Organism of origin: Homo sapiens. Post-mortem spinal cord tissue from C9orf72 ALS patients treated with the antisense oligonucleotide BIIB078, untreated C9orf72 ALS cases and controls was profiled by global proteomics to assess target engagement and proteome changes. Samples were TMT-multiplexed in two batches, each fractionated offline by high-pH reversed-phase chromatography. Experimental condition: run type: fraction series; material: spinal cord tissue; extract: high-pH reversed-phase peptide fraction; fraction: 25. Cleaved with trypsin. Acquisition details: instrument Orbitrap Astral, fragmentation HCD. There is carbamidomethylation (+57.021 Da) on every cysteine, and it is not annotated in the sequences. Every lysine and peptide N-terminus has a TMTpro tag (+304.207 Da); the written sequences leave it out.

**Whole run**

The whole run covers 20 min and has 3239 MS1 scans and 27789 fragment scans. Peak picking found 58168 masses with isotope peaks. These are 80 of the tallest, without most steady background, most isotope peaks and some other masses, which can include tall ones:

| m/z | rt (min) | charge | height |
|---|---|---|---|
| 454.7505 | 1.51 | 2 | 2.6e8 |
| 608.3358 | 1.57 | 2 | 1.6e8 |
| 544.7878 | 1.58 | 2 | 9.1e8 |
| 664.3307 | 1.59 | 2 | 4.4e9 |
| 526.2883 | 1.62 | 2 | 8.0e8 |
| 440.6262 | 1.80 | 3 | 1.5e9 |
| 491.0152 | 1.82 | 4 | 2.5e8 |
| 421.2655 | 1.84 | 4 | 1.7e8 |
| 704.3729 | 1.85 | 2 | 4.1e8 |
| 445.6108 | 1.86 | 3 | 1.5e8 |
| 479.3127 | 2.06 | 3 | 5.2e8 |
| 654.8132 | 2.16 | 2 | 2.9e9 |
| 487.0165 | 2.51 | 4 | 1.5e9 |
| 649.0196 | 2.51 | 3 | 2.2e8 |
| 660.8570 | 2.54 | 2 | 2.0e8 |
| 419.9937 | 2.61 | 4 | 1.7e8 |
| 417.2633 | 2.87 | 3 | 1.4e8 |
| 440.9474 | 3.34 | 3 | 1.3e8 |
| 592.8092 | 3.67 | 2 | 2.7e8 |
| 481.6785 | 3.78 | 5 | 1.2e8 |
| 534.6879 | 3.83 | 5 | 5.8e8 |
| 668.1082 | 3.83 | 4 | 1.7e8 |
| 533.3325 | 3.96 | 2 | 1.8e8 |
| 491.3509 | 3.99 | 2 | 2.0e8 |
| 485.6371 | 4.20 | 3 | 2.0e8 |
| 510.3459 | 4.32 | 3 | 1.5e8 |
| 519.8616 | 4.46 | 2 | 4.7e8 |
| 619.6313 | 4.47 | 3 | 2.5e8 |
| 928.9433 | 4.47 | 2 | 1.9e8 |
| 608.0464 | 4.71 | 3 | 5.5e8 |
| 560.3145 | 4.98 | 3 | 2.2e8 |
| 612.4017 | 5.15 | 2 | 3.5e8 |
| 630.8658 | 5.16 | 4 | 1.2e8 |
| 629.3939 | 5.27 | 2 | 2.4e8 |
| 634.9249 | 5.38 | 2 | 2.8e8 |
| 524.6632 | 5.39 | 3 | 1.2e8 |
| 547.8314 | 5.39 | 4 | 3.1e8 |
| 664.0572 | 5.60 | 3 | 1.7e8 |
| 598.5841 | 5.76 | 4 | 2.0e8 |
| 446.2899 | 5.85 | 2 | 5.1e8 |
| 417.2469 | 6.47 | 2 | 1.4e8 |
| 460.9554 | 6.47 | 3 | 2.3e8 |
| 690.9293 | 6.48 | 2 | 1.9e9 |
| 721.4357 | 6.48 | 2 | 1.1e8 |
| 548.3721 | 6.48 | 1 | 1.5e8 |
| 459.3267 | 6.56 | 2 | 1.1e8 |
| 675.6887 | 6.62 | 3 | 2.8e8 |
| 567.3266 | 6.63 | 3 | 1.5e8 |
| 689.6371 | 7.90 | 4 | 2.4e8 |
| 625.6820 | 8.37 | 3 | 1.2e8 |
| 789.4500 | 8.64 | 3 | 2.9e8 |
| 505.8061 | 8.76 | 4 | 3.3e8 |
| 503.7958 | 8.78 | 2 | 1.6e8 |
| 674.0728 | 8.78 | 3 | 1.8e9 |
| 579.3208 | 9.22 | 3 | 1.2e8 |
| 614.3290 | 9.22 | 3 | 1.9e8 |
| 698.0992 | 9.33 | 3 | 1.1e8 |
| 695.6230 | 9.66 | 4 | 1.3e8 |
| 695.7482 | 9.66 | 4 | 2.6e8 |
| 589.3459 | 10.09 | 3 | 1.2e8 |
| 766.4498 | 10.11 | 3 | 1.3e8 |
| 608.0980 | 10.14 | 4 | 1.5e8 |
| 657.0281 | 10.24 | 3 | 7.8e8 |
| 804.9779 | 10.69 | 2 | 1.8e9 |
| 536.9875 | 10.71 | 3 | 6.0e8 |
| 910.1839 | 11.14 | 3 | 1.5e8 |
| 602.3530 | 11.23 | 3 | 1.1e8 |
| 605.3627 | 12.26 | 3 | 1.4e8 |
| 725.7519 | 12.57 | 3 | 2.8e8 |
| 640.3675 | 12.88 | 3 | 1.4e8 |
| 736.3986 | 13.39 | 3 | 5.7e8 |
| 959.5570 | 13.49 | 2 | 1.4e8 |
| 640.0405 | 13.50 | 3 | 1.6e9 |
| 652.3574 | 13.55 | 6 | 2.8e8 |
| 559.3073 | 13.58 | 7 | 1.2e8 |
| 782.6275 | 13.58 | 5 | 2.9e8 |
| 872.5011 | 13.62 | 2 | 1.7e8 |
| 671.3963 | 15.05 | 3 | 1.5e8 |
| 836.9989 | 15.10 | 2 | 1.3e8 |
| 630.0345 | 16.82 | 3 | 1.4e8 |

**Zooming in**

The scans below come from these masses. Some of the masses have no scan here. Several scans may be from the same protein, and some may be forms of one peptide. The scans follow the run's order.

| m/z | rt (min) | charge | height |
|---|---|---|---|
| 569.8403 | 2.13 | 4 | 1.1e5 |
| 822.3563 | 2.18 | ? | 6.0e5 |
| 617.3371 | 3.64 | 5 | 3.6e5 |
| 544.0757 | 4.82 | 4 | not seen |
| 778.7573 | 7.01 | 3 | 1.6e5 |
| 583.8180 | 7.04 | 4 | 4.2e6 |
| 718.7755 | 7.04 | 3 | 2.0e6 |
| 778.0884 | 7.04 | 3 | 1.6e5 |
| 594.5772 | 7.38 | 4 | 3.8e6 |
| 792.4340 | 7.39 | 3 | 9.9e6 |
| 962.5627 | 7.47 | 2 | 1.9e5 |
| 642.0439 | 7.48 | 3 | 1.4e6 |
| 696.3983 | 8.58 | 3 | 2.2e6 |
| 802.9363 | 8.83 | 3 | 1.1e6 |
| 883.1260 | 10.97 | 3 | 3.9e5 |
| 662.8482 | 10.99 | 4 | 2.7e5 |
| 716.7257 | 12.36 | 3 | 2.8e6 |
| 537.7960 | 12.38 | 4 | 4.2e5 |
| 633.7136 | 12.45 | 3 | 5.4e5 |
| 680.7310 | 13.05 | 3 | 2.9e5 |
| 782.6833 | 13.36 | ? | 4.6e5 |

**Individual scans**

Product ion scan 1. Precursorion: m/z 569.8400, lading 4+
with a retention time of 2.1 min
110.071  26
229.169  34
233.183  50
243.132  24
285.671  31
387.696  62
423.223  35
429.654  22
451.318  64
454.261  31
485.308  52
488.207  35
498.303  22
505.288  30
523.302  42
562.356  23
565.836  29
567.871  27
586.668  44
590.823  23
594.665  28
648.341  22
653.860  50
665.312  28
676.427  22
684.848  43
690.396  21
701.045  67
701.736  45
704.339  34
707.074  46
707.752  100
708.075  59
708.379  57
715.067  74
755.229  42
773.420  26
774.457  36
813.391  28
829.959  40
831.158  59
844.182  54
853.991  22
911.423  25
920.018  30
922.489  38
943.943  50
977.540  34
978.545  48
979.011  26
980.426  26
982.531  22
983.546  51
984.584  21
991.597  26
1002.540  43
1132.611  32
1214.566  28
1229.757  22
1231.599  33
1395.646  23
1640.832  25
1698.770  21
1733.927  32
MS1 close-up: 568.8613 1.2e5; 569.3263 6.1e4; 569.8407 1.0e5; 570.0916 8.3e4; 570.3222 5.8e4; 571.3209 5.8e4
Explained peaks: no ion series assigned
Putative peptide: unassigned

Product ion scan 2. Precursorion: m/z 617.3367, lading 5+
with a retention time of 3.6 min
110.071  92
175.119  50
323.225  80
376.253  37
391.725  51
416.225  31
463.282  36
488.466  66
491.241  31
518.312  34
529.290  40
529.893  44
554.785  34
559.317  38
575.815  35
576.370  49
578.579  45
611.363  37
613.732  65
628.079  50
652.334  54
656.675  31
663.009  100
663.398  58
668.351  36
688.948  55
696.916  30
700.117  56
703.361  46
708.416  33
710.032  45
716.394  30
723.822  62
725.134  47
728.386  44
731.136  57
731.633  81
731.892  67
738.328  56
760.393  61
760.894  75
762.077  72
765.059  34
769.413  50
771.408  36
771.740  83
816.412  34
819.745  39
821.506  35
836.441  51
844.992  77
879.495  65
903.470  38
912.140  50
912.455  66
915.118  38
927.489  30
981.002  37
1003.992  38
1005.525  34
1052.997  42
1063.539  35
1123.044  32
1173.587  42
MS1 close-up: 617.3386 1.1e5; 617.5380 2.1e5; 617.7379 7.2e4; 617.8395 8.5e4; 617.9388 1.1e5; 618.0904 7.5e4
Explained peaks: no ion series assigned
Putative peptide: unassigned

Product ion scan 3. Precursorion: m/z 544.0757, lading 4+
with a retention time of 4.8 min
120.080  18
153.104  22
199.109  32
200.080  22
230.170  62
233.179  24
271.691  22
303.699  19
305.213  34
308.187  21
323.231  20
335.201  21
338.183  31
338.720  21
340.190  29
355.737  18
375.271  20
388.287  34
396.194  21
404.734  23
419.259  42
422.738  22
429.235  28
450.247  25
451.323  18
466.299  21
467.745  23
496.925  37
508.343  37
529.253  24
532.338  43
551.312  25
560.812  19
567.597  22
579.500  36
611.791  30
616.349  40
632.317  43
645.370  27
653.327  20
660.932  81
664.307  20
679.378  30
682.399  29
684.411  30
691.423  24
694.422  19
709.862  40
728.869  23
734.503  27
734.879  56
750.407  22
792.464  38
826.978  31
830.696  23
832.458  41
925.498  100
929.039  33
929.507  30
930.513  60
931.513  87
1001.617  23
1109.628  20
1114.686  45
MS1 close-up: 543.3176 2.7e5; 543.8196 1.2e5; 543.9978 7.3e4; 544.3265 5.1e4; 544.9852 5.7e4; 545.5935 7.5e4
Explained peaks:
| m/z | ion |
|---|---|
| 305.213 | tag ion |
| 419.259 | b2+ |
| 451.323 | y1+ |
| 508.343 | y2+ |
| 532.338 | b3+ |
| 679.378 | b4+ |
| 691.423 | y7++ |
| 792.464 | b5+ |
Putative peptide: GGIM(ox)LPEKSQGK
Confidence in the match: 90%
From: 10 kDa heat shock protein, mitochondrial (HSPE1, P61604)

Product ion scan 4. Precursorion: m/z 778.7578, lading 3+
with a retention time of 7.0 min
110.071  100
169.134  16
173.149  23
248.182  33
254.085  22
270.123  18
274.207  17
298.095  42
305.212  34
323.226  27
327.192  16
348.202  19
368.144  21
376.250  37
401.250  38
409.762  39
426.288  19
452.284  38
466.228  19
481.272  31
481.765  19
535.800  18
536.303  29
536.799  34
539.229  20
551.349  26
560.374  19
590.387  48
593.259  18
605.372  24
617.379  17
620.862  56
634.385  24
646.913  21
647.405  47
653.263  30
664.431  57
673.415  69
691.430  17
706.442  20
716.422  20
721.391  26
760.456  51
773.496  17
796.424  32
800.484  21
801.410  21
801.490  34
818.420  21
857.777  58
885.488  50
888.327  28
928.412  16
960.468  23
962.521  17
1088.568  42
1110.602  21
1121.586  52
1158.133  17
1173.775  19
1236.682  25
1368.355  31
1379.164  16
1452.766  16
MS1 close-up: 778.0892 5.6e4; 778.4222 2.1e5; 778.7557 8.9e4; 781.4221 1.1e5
Explained peaks:
| m/z | ion |
|---|---|
| 110.071 | imm(H) |
| 305.212 | tag ion |
| 327.192 | y3++ |
| 348.202 | internal HIP |
| 401.250 | b4++ |
| 452.284 | b1+ |
| 551.349 | b2+ |
| 664.431 | b3+ |
| 773.496 | a4+ |
| 801.490 | b4+ |
| 1121.586 | y7+ |
Putative peptide: FVIHCHIPQWGSDK as its M+2 isotope
Confidence in the match: 99%
From: Core histone macro-H2A.2 (MACROH2A2, Q9P0M6)

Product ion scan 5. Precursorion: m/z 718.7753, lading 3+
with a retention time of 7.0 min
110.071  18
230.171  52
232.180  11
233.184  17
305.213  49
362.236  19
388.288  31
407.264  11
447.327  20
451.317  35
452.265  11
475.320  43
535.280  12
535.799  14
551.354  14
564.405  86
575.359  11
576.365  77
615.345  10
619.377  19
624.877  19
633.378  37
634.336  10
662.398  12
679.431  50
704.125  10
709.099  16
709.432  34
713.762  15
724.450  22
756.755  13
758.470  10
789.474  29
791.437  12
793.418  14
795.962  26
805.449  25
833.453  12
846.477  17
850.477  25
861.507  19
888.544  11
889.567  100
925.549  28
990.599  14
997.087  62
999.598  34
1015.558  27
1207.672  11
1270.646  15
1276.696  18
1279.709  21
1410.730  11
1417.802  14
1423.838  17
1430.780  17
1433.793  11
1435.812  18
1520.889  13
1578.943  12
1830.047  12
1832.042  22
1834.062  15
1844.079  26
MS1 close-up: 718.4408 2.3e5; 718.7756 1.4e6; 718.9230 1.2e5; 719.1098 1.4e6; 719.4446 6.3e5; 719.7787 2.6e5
Explained peaks:
| m/z | ion |
|---|---|
| 305.213 | tag ion |
| 362.236 | b1+ |
| 447.327 | a2+ |
| 451.317 | y1+ |
| 475.320 | b2+ |
| 564.405 | y2+ |
| 576.365 | b3+ |
| 633.378 | b6++ |
| 662.398 | y3-NH3+ |
| 679.431 | y3+ |
| 758.470 | internal KPID |
| 791.437 | internal TPCK |
| 795.962 | b9++ |
| 833.453 | b5+ |
| 889.567 | y5+ |
| 1015.558 | internal PCKPID |
| 1578.943 | y8+ |
Putative peptide: GITPCKPIDIK
Confidence in the match: 99%
From: Dihydroxyacetone phosphate acyltransferase (GNPAT, O15228)

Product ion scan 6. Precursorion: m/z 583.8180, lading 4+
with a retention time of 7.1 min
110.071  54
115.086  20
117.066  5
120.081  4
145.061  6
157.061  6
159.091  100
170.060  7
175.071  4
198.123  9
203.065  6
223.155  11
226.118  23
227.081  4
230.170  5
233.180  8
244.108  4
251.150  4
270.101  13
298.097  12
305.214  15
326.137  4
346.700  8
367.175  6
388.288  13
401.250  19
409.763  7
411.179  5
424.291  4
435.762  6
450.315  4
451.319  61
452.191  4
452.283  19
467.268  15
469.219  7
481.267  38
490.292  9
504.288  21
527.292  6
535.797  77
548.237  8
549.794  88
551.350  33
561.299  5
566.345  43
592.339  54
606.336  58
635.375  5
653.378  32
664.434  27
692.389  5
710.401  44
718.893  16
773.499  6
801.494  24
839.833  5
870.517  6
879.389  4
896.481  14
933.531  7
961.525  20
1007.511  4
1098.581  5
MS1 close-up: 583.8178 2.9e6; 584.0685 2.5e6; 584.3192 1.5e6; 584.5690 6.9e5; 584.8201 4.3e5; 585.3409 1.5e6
Explained peaks:
| m/z | ion |
|---|---|
| 110.071 | imm(H) |
| 117.066 | internal GS-CO |
| 120.081 | imm(F) |
| 145.061 | internal GS |
| 159.091 | imm(W) |
| 175.071 | internal SD-CO |
| 198.123 | internal PQ-CO |
| 203.065 | internal SD |
| 223.155 | internal IH-CO |
| 226.118 | internal PQ |
| 244.108 | internal WG |
| 251.150 | internal IH |
| 270.101 | internal HC-CO |
| 298.097 | internal HC |
| 305.214 | tag ion |
| 346.700 | y4-H2O++ |
| 401.250 | b4++ |
| 411.179 | internal IHC |
| 424.291 | a1+ |
| 451.319 | y1+ |
| 452.283 | b1+ |
| 469.219 | internal PQWG |
| 481.267 | b5++ |
| 548.237 | internal IHCH |
| 549.794 | b6++ |
| 551.350 | b2+ |
| 561.299 | y7++ |
| 566.345 | y2+ |
| 606.336 | b7++ |
| 653.378 | y3+ |
| 664.434 | b3+ |
| 692.389 | y4-H2O+ |
| 710.401 | y4+ |
| 718.893 | b9++ |
| 773.499 | a4+ |
| 801.494 | b4+ |
| 896.481 | y5+ |
| 933.531 | a5+ |
| 961.525 | b5+ |
| 1007.511 | y6-NH3+ |
| 1098.581 | b6+ |
Putative peptide: FVIHCHIPQWGSDK
Confidence in the match: 99%
From: Core histone macro-H2A.2 (MACROH2A2, Q9P0M6)

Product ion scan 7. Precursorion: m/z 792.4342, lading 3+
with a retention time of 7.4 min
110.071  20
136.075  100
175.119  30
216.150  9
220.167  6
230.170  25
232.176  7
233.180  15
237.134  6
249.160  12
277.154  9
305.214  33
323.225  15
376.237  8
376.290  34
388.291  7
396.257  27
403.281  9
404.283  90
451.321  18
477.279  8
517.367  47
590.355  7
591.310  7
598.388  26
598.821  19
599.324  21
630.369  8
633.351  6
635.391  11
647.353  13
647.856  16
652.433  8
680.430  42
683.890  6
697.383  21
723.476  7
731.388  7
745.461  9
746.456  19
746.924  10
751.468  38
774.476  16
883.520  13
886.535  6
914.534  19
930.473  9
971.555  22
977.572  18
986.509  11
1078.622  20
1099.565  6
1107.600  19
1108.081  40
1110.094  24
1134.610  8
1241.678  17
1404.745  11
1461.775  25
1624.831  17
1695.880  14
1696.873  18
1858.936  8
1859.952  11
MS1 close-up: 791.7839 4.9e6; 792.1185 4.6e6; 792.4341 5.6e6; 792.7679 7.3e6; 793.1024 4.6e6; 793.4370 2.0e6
Explained peaks:
| m/z | ion |
|---|---|
| 136.075 | imm(Y) |
| 175.119 | y1+ |
| 249.160 | internal LY-CO |
| 277.154 | internal LY |
| 305.214 | tag ion |
| 376.290 | a1+ |
| 396.257 | y4++ |
| 404.283 | b1+ |
| 517.367 | b2+ |
| 652.433 | a3+ |
| 680.430 | b3+ |
| 723.476 | a4+ |
| 731.388 | y10++ |
| 751.468 | b4+ |
| 774.476 | y4-NH3+ |
| 886.535 | a5+ |
| 914.534 | b5+ |
| 971.555 | b6+ |
| 977.572 | y6+ |
| 986.509 | y14++ |
| 1078.622 | y7+ |
| 1134.610 | b7+ |
| 1241.678 | y8+ |
| 1404.745 | y9+ |
| 1461.775 | y10+ |
| 1624.831 | y11+ |
| 1695.880 | y12+ |
| 1696.873 | y12+ iso1 |
| 1858.936 | y13+ |
| 1859.952 | y13+ iso1 |
Putative peptide: VLYAYGYYTGEPSKR
Confidence in the match: 99%
From: Glutathione S-transferase 3, mitochondrial (MGST3, O14880)

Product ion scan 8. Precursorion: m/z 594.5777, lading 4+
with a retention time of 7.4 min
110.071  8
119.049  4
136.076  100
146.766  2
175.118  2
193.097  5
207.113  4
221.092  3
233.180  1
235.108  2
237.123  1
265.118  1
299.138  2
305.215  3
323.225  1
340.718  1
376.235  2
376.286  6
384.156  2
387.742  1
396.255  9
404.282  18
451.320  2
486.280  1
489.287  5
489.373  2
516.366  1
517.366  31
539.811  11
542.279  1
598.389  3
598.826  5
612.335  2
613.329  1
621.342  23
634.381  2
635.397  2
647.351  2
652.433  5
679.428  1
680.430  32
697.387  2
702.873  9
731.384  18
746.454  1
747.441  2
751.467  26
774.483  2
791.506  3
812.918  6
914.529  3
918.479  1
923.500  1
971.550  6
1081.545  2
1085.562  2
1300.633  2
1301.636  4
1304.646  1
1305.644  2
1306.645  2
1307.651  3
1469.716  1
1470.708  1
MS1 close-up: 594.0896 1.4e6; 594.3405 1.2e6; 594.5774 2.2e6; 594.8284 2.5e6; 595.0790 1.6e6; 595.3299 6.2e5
Same neutral mass as scan 7, at another charge and at about the same time. Shared peaks include that scan's b2+, b3+, b4+, b5+, b6+, y1+, y4++ and y10++.
Explained peaks:
| m/z | ion |
|---|---|
| 136.076 | imm(Y) |
| 175.118 | y1+ |
| 193.097 | internal YG-CO |
| 207.113 | internal YA-CO |
| 221.092 | internal YG |
| 235.108 | internal YA |
| 237.123 | internal YT-CO |
| 265.118 | internal YT |
| 305.215 | tag ion |
| 376.286 | a1+ |
| 384.156 | internal YGY |
| 387.742 | y4-NH3++ |
| 396.255 | y4++ |
| 404.282 | b1+ |
| 489.287 | y6++ |
| 489.373 | a2+ |
| 517.366 | b2+ |
| 539.811 | y7++ |
| 542.279 | y11+++ |
| 612.335 | y8-H2O++ |
| 621.342 | y8++ |
| 652.433 | a3+ |
| 680.430 | b3+ |
| 702.873 | y9++ |
| 731.384 | y10++ |
| 751.467 | b4+ |
| 774.483 | y4-NH3+ |
| 791.506 | y4+ |
| 812.918 | y11++ |
| 914.529 | b5+ |
| 971.550 | b6+ |
Putative peptide: VLYAYGYYTGEPSKR
Confidence in the match: 99%
From: Glutathione S-transferase 3, mitochondrial (MGST3, O14880)

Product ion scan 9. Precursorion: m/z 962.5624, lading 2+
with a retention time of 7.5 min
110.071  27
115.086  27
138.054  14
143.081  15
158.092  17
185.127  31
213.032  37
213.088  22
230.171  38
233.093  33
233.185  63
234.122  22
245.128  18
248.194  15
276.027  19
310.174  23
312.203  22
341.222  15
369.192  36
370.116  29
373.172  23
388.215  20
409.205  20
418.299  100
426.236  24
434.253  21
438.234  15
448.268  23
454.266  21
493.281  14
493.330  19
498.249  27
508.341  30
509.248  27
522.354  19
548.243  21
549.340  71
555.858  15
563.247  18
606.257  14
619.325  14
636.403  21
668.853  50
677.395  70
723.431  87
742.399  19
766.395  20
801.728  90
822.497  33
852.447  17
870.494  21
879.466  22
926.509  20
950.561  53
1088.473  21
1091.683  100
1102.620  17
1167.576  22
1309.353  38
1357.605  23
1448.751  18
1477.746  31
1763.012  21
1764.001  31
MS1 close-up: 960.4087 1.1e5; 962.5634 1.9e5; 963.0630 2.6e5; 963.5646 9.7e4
Explained peaks:
| m/z | ion |
|---|---|
| 418.299 | b1+ |
| 426.236 | internal QPSL |
| 508.341 | y2+ |
| 549.340 | b2+ |
| 636.403 | y3+ |
| 677.395 | b3+ |
| 723.431 | y4+ |
| 822.497 | y5+ |
| 950.561 | y6+ |
| 1102.620 | b7+ |
Putative peptide: LMQPSLQVSQGK
Confidence in the match: 99%
From: Glutathione S-transferase LANCL1 (LANCL1, O43813)

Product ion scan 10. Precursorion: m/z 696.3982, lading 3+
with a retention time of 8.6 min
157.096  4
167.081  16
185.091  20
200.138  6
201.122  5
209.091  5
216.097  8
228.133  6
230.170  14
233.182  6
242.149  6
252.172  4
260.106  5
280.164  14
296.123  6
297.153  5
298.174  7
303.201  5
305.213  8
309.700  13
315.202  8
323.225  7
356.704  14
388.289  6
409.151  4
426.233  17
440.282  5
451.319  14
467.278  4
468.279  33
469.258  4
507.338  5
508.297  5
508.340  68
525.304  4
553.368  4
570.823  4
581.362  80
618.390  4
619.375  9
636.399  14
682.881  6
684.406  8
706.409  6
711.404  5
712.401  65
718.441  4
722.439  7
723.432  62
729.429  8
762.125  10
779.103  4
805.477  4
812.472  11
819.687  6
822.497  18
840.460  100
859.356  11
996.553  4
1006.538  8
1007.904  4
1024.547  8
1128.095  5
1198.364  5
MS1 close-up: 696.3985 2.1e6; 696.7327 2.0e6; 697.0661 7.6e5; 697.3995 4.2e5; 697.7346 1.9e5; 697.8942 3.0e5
Relative to scan 9, this peptide measures about 163.06 Da heavier. Shared peaks include that scan's y2+, y3+, y4+ and y5+. Shifted by that mass: scan 9's b1+ to 581.362 (b2+ here), b2+ to 712.401 (b3+ here), b3+ to 840.460 (b4+ here).
Explained peaks:
| m/z | ion |
|---|---|
| 157.096 | internal PS-CO |
| 167.081 | internal PS-H2O |
| 185.091 | internal PS |
| 200.138 | internal QV-CO |
| 201.122 | internal SL |
| 216.097 | internal SQ |
| 228.133 | internal QV |
| 242.149 | internal LQ |
| 260.106 | internal MQ |
| 280.164 | internal PSL-H2O |
| 298.174 | internal PSL |
| 305.213 | tag ion |
| 426.233 | internal QPSL |
| 440.282 | a1+ |
| 451.319 | y1+ |
| 468.279 | b1+ |
| 508.340 | y2+ |
| 525.304 | internal PSLQV |
| 553.368 | a2+ |
| 581.362 | b2+ |
| 618.390 | y3-H2O+ |
| 619.375 | y3-NH3+ |
| 636.399 | y3+ |
| 684.406 | a3+ |
| 706.409 | y4-NH3+ |
| 712.401 | b3+ |
| 723.432 | y4+ |
| 805.477 | y5-NH3+ |
| 822.497 | y5+ |
| 840.460 | b4+ |
| 996.553 | a6+ |
| 1006.538 | b6-H2O+ |
| 1024.547 | b6+ |
Putative peptide: YLMQPSLQVSQGK
Confidence in the match: 99%
From: Glutathione S-transferase LANCL1 (LANCL1, O43813)

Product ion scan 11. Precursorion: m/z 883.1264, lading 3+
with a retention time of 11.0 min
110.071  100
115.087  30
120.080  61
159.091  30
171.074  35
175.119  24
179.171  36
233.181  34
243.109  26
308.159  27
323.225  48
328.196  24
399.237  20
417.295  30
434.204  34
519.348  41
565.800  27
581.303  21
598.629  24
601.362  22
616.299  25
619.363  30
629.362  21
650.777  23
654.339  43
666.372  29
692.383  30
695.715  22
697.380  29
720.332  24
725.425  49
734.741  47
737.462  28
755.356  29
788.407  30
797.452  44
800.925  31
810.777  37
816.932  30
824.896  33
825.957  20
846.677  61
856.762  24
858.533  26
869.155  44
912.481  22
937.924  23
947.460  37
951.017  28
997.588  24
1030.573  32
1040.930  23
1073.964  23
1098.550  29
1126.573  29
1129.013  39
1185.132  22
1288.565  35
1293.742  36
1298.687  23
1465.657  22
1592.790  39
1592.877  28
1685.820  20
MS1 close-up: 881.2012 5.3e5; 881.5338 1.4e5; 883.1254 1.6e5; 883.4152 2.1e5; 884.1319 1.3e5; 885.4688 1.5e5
Explained peaks:
| m/z | ion |
|---|---|
| 110.071 | imm(H) |
| 120.080 | imm(F) |
| 519.348 | b2+ |
| 797.452 | b4+ |
| 1685.820 | y12-H2O+ |
Putative peptide: TLMFFEGCPQHLGCTIK
Confidence in the match: 60%
Competing matches: other, probability 40%
From: 1-phosphatidylinositol 3-phosphate 5-kinase (PIKFYVE, Q9Y2I7), if the peptide is right

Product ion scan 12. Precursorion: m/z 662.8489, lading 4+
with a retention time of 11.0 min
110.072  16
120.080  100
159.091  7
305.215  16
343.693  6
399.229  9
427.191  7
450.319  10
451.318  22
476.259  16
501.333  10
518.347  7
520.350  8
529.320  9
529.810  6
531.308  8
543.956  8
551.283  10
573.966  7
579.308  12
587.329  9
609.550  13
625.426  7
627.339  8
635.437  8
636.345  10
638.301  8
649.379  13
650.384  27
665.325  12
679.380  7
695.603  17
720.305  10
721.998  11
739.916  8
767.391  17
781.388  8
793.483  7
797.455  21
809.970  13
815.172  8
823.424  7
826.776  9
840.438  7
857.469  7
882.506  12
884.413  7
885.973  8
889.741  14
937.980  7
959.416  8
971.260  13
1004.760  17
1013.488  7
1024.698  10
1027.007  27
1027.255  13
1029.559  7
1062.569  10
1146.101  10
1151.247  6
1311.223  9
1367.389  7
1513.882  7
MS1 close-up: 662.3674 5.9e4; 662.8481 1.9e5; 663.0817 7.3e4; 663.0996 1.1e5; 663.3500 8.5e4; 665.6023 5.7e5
Explained peaks:
| m/z | ion |
|---|---|
| 110.072 | imm(H) |
| 120.080 | imm(F) |
| 305.215 | tag ion |
| 451.318 | y1+ |
| 476.259 | internal PQHL |
| 501.333 | b2-H2O+ |
| 650.384 | b3+ |
| 679.380 | y9++ |
| 797.455 | b4+ |
| 882.506 | y5+ |
Putative peptide: TLMFFEGCPQHLGCTIK as its M+1 isotope
Confidence in the match: 80%
Competing matches: other, probability 20%
From: 1-phosphatidylinositol 3-phosphate 5-kinase (PIKFYVE, Q9Y2I7), if the peptide is right

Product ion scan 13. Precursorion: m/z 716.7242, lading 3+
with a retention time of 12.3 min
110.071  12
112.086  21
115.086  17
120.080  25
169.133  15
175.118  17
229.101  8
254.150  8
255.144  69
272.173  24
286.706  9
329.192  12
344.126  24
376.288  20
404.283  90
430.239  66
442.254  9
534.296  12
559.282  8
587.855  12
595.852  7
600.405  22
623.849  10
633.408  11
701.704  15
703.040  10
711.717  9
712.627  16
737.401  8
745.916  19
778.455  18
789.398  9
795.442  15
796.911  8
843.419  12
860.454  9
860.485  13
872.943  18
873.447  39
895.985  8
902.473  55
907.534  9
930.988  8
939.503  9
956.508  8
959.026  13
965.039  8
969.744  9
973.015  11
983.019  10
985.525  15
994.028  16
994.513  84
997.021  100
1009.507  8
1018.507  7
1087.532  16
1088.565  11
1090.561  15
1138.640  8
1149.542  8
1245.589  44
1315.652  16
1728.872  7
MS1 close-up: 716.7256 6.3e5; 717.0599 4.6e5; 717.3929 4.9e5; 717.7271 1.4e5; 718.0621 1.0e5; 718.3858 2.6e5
Explained peaks:
| m/z | ion |
|---|---|
| 112.086 | imm(R-NH3) |
| 120.080 | imm(F) |
| 175.118 | y1+ |
| 229.101 | internal PM |
| 255.144 | y2-NH3+ |
| 272.173 | y2+ |
| 344.126 | internal PMD |
| 376.288 | a1+ |
| 404.283 | b1+ |
| 430.239 | y4+ |
| 559.282 | y5+ |
| 600.405 | b3+ |
| 623.849 | b8++ |
| 737.401 | b10-NH3++ |
| 745.916 | b10++ |
| 789.398 | y7+ |
| 795.442 | b11++ |
| 872.943 | y15++ |
| 902.473 | y8+ |
| 1245.589 | y11+ |
Putative peptide: VPVFRPMDLMVEASPR
Confidence in the match: 99%
From: Serine/threonine-protein phosphatase 2A 55 kDa regulatory subunit B alpha isoform (PPP2R2A, P63151)

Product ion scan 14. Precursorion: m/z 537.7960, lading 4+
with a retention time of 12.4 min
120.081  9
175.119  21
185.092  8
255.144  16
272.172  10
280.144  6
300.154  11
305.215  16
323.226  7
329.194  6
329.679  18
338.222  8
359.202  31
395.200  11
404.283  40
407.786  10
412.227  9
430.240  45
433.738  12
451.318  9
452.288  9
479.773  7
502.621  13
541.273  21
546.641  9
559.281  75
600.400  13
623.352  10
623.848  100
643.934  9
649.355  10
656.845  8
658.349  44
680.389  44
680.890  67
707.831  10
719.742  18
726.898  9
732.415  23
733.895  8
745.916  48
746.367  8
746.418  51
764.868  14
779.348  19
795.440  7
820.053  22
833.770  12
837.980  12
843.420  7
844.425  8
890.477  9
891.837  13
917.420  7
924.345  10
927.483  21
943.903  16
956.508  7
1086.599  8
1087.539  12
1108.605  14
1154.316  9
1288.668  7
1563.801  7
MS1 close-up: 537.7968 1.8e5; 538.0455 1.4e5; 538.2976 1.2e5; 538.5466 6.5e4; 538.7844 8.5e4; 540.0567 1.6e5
The same neutral mass as scan 13, at another charge and at about the same time. Shared peaks include scan 13's b3+, b8++, b10++, b11++, y1+, y2+, y4+ and y5+.
Explained peaks:
| m/z | ion |
|---|---|
| 120.081 | imm(F) |
| 175.119 | y1+ |
| 185.092 | internal SP |
| 255.144 | y2-NH3+ |
| 272.172 | y2+ |
| 280.144 | y5++ |
| 300.154 | internal VEA |
| 305.215 | tag ion |
| 329.679 | y6++ |
| 359.202 | y3+ |
| 395.200 | y7++ |
| 404.283 | b1+ |
| 412.227 | y4-H2O+ |
| 430.240 | y4+ |
| 452.288 | b5++ |
| 541.273 | y5-H2O+ |
| 559.281 | y5+ |
| 600.400 | b3+ |
| 623.848 | b8++ |
| 658.349 | y6+ |
| 680.389 | b9++ |
| 680.890 | b9++ iso1 |
| 745.916 | b10++ |
| 746.418 | b10++ iso1 |
| 795.440 | b11++ |
Putative peptide: VPVFRPMDLMVEASPR
Confidence in the match: 99%
From: Serine/threonine-protein phosphatase 2A 55 kDa regulatory subunit B alpha isoform (PPP2R2A, P63151)

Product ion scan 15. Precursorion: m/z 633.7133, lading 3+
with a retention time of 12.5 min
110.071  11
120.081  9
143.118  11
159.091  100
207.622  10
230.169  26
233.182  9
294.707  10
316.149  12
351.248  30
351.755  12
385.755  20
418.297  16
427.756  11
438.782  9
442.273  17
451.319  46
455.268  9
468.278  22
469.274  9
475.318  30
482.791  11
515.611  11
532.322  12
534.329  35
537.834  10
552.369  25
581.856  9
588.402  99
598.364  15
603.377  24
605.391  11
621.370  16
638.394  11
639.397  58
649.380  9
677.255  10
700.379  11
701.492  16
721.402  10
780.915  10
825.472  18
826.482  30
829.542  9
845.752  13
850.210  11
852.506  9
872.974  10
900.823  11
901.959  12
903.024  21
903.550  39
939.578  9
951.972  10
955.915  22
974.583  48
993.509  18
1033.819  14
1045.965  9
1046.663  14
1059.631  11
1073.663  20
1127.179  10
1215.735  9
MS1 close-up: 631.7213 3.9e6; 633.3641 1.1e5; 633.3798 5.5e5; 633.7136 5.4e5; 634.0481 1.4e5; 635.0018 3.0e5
Explained peaks:
| m/z | ion |
|---|---|
| 159.091 | imm(W) |
| 316.149 | internal LSD |
| 451.319 | y1+ |
| 475.318 | b2+ |
| 552.369 | y2+ |
| 588.402 | b3+ |
| 639.397 | y3+ |
| 701.492 | b4+ |
| 825.472 | y4+ |
| 826.482 | y4+ iso1 |
| 903.550 | b6+ |
| 974.583 | b7+ |
| 1073.663 | b8+ |
Putative peptide: GLILSDAVWSTK as its M+1 isotope
Confidence in the match: 98%
From: 1-phosphatidylinositol 3-phosphate 5-kinase (PIKFYVE, Q9Y2I7)

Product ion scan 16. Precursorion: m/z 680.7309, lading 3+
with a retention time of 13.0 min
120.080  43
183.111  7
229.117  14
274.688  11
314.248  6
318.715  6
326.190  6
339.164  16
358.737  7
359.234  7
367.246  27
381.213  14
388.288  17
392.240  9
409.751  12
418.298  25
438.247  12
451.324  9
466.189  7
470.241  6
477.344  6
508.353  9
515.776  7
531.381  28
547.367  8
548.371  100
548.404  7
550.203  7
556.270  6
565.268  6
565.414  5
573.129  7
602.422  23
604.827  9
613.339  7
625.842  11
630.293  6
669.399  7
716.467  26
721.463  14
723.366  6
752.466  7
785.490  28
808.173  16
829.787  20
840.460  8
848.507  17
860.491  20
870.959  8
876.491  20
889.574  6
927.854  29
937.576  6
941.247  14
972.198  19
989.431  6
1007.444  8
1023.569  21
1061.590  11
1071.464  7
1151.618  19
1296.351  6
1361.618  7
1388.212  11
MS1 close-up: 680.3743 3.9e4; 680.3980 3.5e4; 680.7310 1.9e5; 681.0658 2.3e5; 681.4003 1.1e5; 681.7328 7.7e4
Explained peaks:
| m/z | ion |
|---|---|
| 120.080 | imm(F) |
| 274.688 | y2++ |
| 418.298 | b1+ |
| 451.324 | y1+ |
| 531.381 | b2+ |
| 548.371 | y2+ |
| 602.422 | b3+ |
| 716.467 | b4+ |
| 876.491 | b5+ |
| 889.574 | y5+ |
| 1023.569 | b6+ |
| 1151.618 | b7+ |
Putative peptide: LLANCFQVEIPK
Confidence in the match: 99%
From: Protein argonaute-3 (AGO3, Q9H9G7)

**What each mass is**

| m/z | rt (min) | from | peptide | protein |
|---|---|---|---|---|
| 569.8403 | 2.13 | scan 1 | no label | - |
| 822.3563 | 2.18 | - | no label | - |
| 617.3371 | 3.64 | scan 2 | no label | - |
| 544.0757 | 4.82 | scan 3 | GGIM(ox)LPEKSQGK | HSPE1 |
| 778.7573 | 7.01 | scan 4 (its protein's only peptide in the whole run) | FVIHCHIPQWGSDK as its M+2 isotope | MACROH2A2 (rests on one peptide) |
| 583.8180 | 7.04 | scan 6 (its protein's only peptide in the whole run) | FVIHCHIPQWGSDK | MACROH2A2 (rests on one peptide) |
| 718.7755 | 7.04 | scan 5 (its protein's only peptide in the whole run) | GITPCKPIDIK | GNPAT (rests on one peptide) |
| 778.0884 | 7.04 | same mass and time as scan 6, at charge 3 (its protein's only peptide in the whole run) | FVIHCHIPQWGSDK | MACROH2A2 (rests on one peptide) |
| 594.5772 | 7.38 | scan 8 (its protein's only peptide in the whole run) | VLYAYGYYTGEPSKR | MGST3 (rests on one peptide) |
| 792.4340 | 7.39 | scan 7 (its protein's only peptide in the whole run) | VLYAYGYYTGEPSKR | MGST3 (rests on one peptide) |
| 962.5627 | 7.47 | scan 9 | LMQPSLQVSQGK | LANCL1 |
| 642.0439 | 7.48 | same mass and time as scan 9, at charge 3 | LMQPSLQVSQGK | LANCL1 |
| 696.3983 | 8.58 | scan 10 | YLMQPSLQVSQGK | LANCL1 |
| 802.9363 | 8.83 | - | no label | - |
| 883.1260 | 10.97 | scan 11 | TLMFFEGCPQHLGCTIK (uncertain) | PIKFYVE, if the peptide is right |
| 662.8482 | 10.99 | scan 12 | TLMFFEGCPQHLGCTIK as its M+1 isotope (uncertain) | PIKFYVE, if the peptide is right |
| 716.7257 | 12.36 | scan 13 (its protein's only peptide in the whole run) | VPVFRPMDLMVEASPR | PPP2R2A (rests on one peptide) |
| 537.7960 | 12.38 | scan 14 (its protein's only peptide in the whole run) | VPVFRPMDLMVEASPR | PPP2R2A (rests on one peptide) |
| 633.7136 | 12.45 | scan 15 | GLILSDAVWSTK as its M+1 isotope | PIKFYVE |
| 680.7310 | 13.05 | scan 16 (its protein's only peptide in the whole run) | LLANCFQVEIPK | AGO3 (rests on one peptide) |
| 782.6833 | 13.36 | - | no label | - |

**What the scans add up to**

- Scans 9 and 10: 2 peptides of Glutathione S-transferase LANCL1 (LANCL1, O43813). These scans cover residues 227-239 of its 399 residues.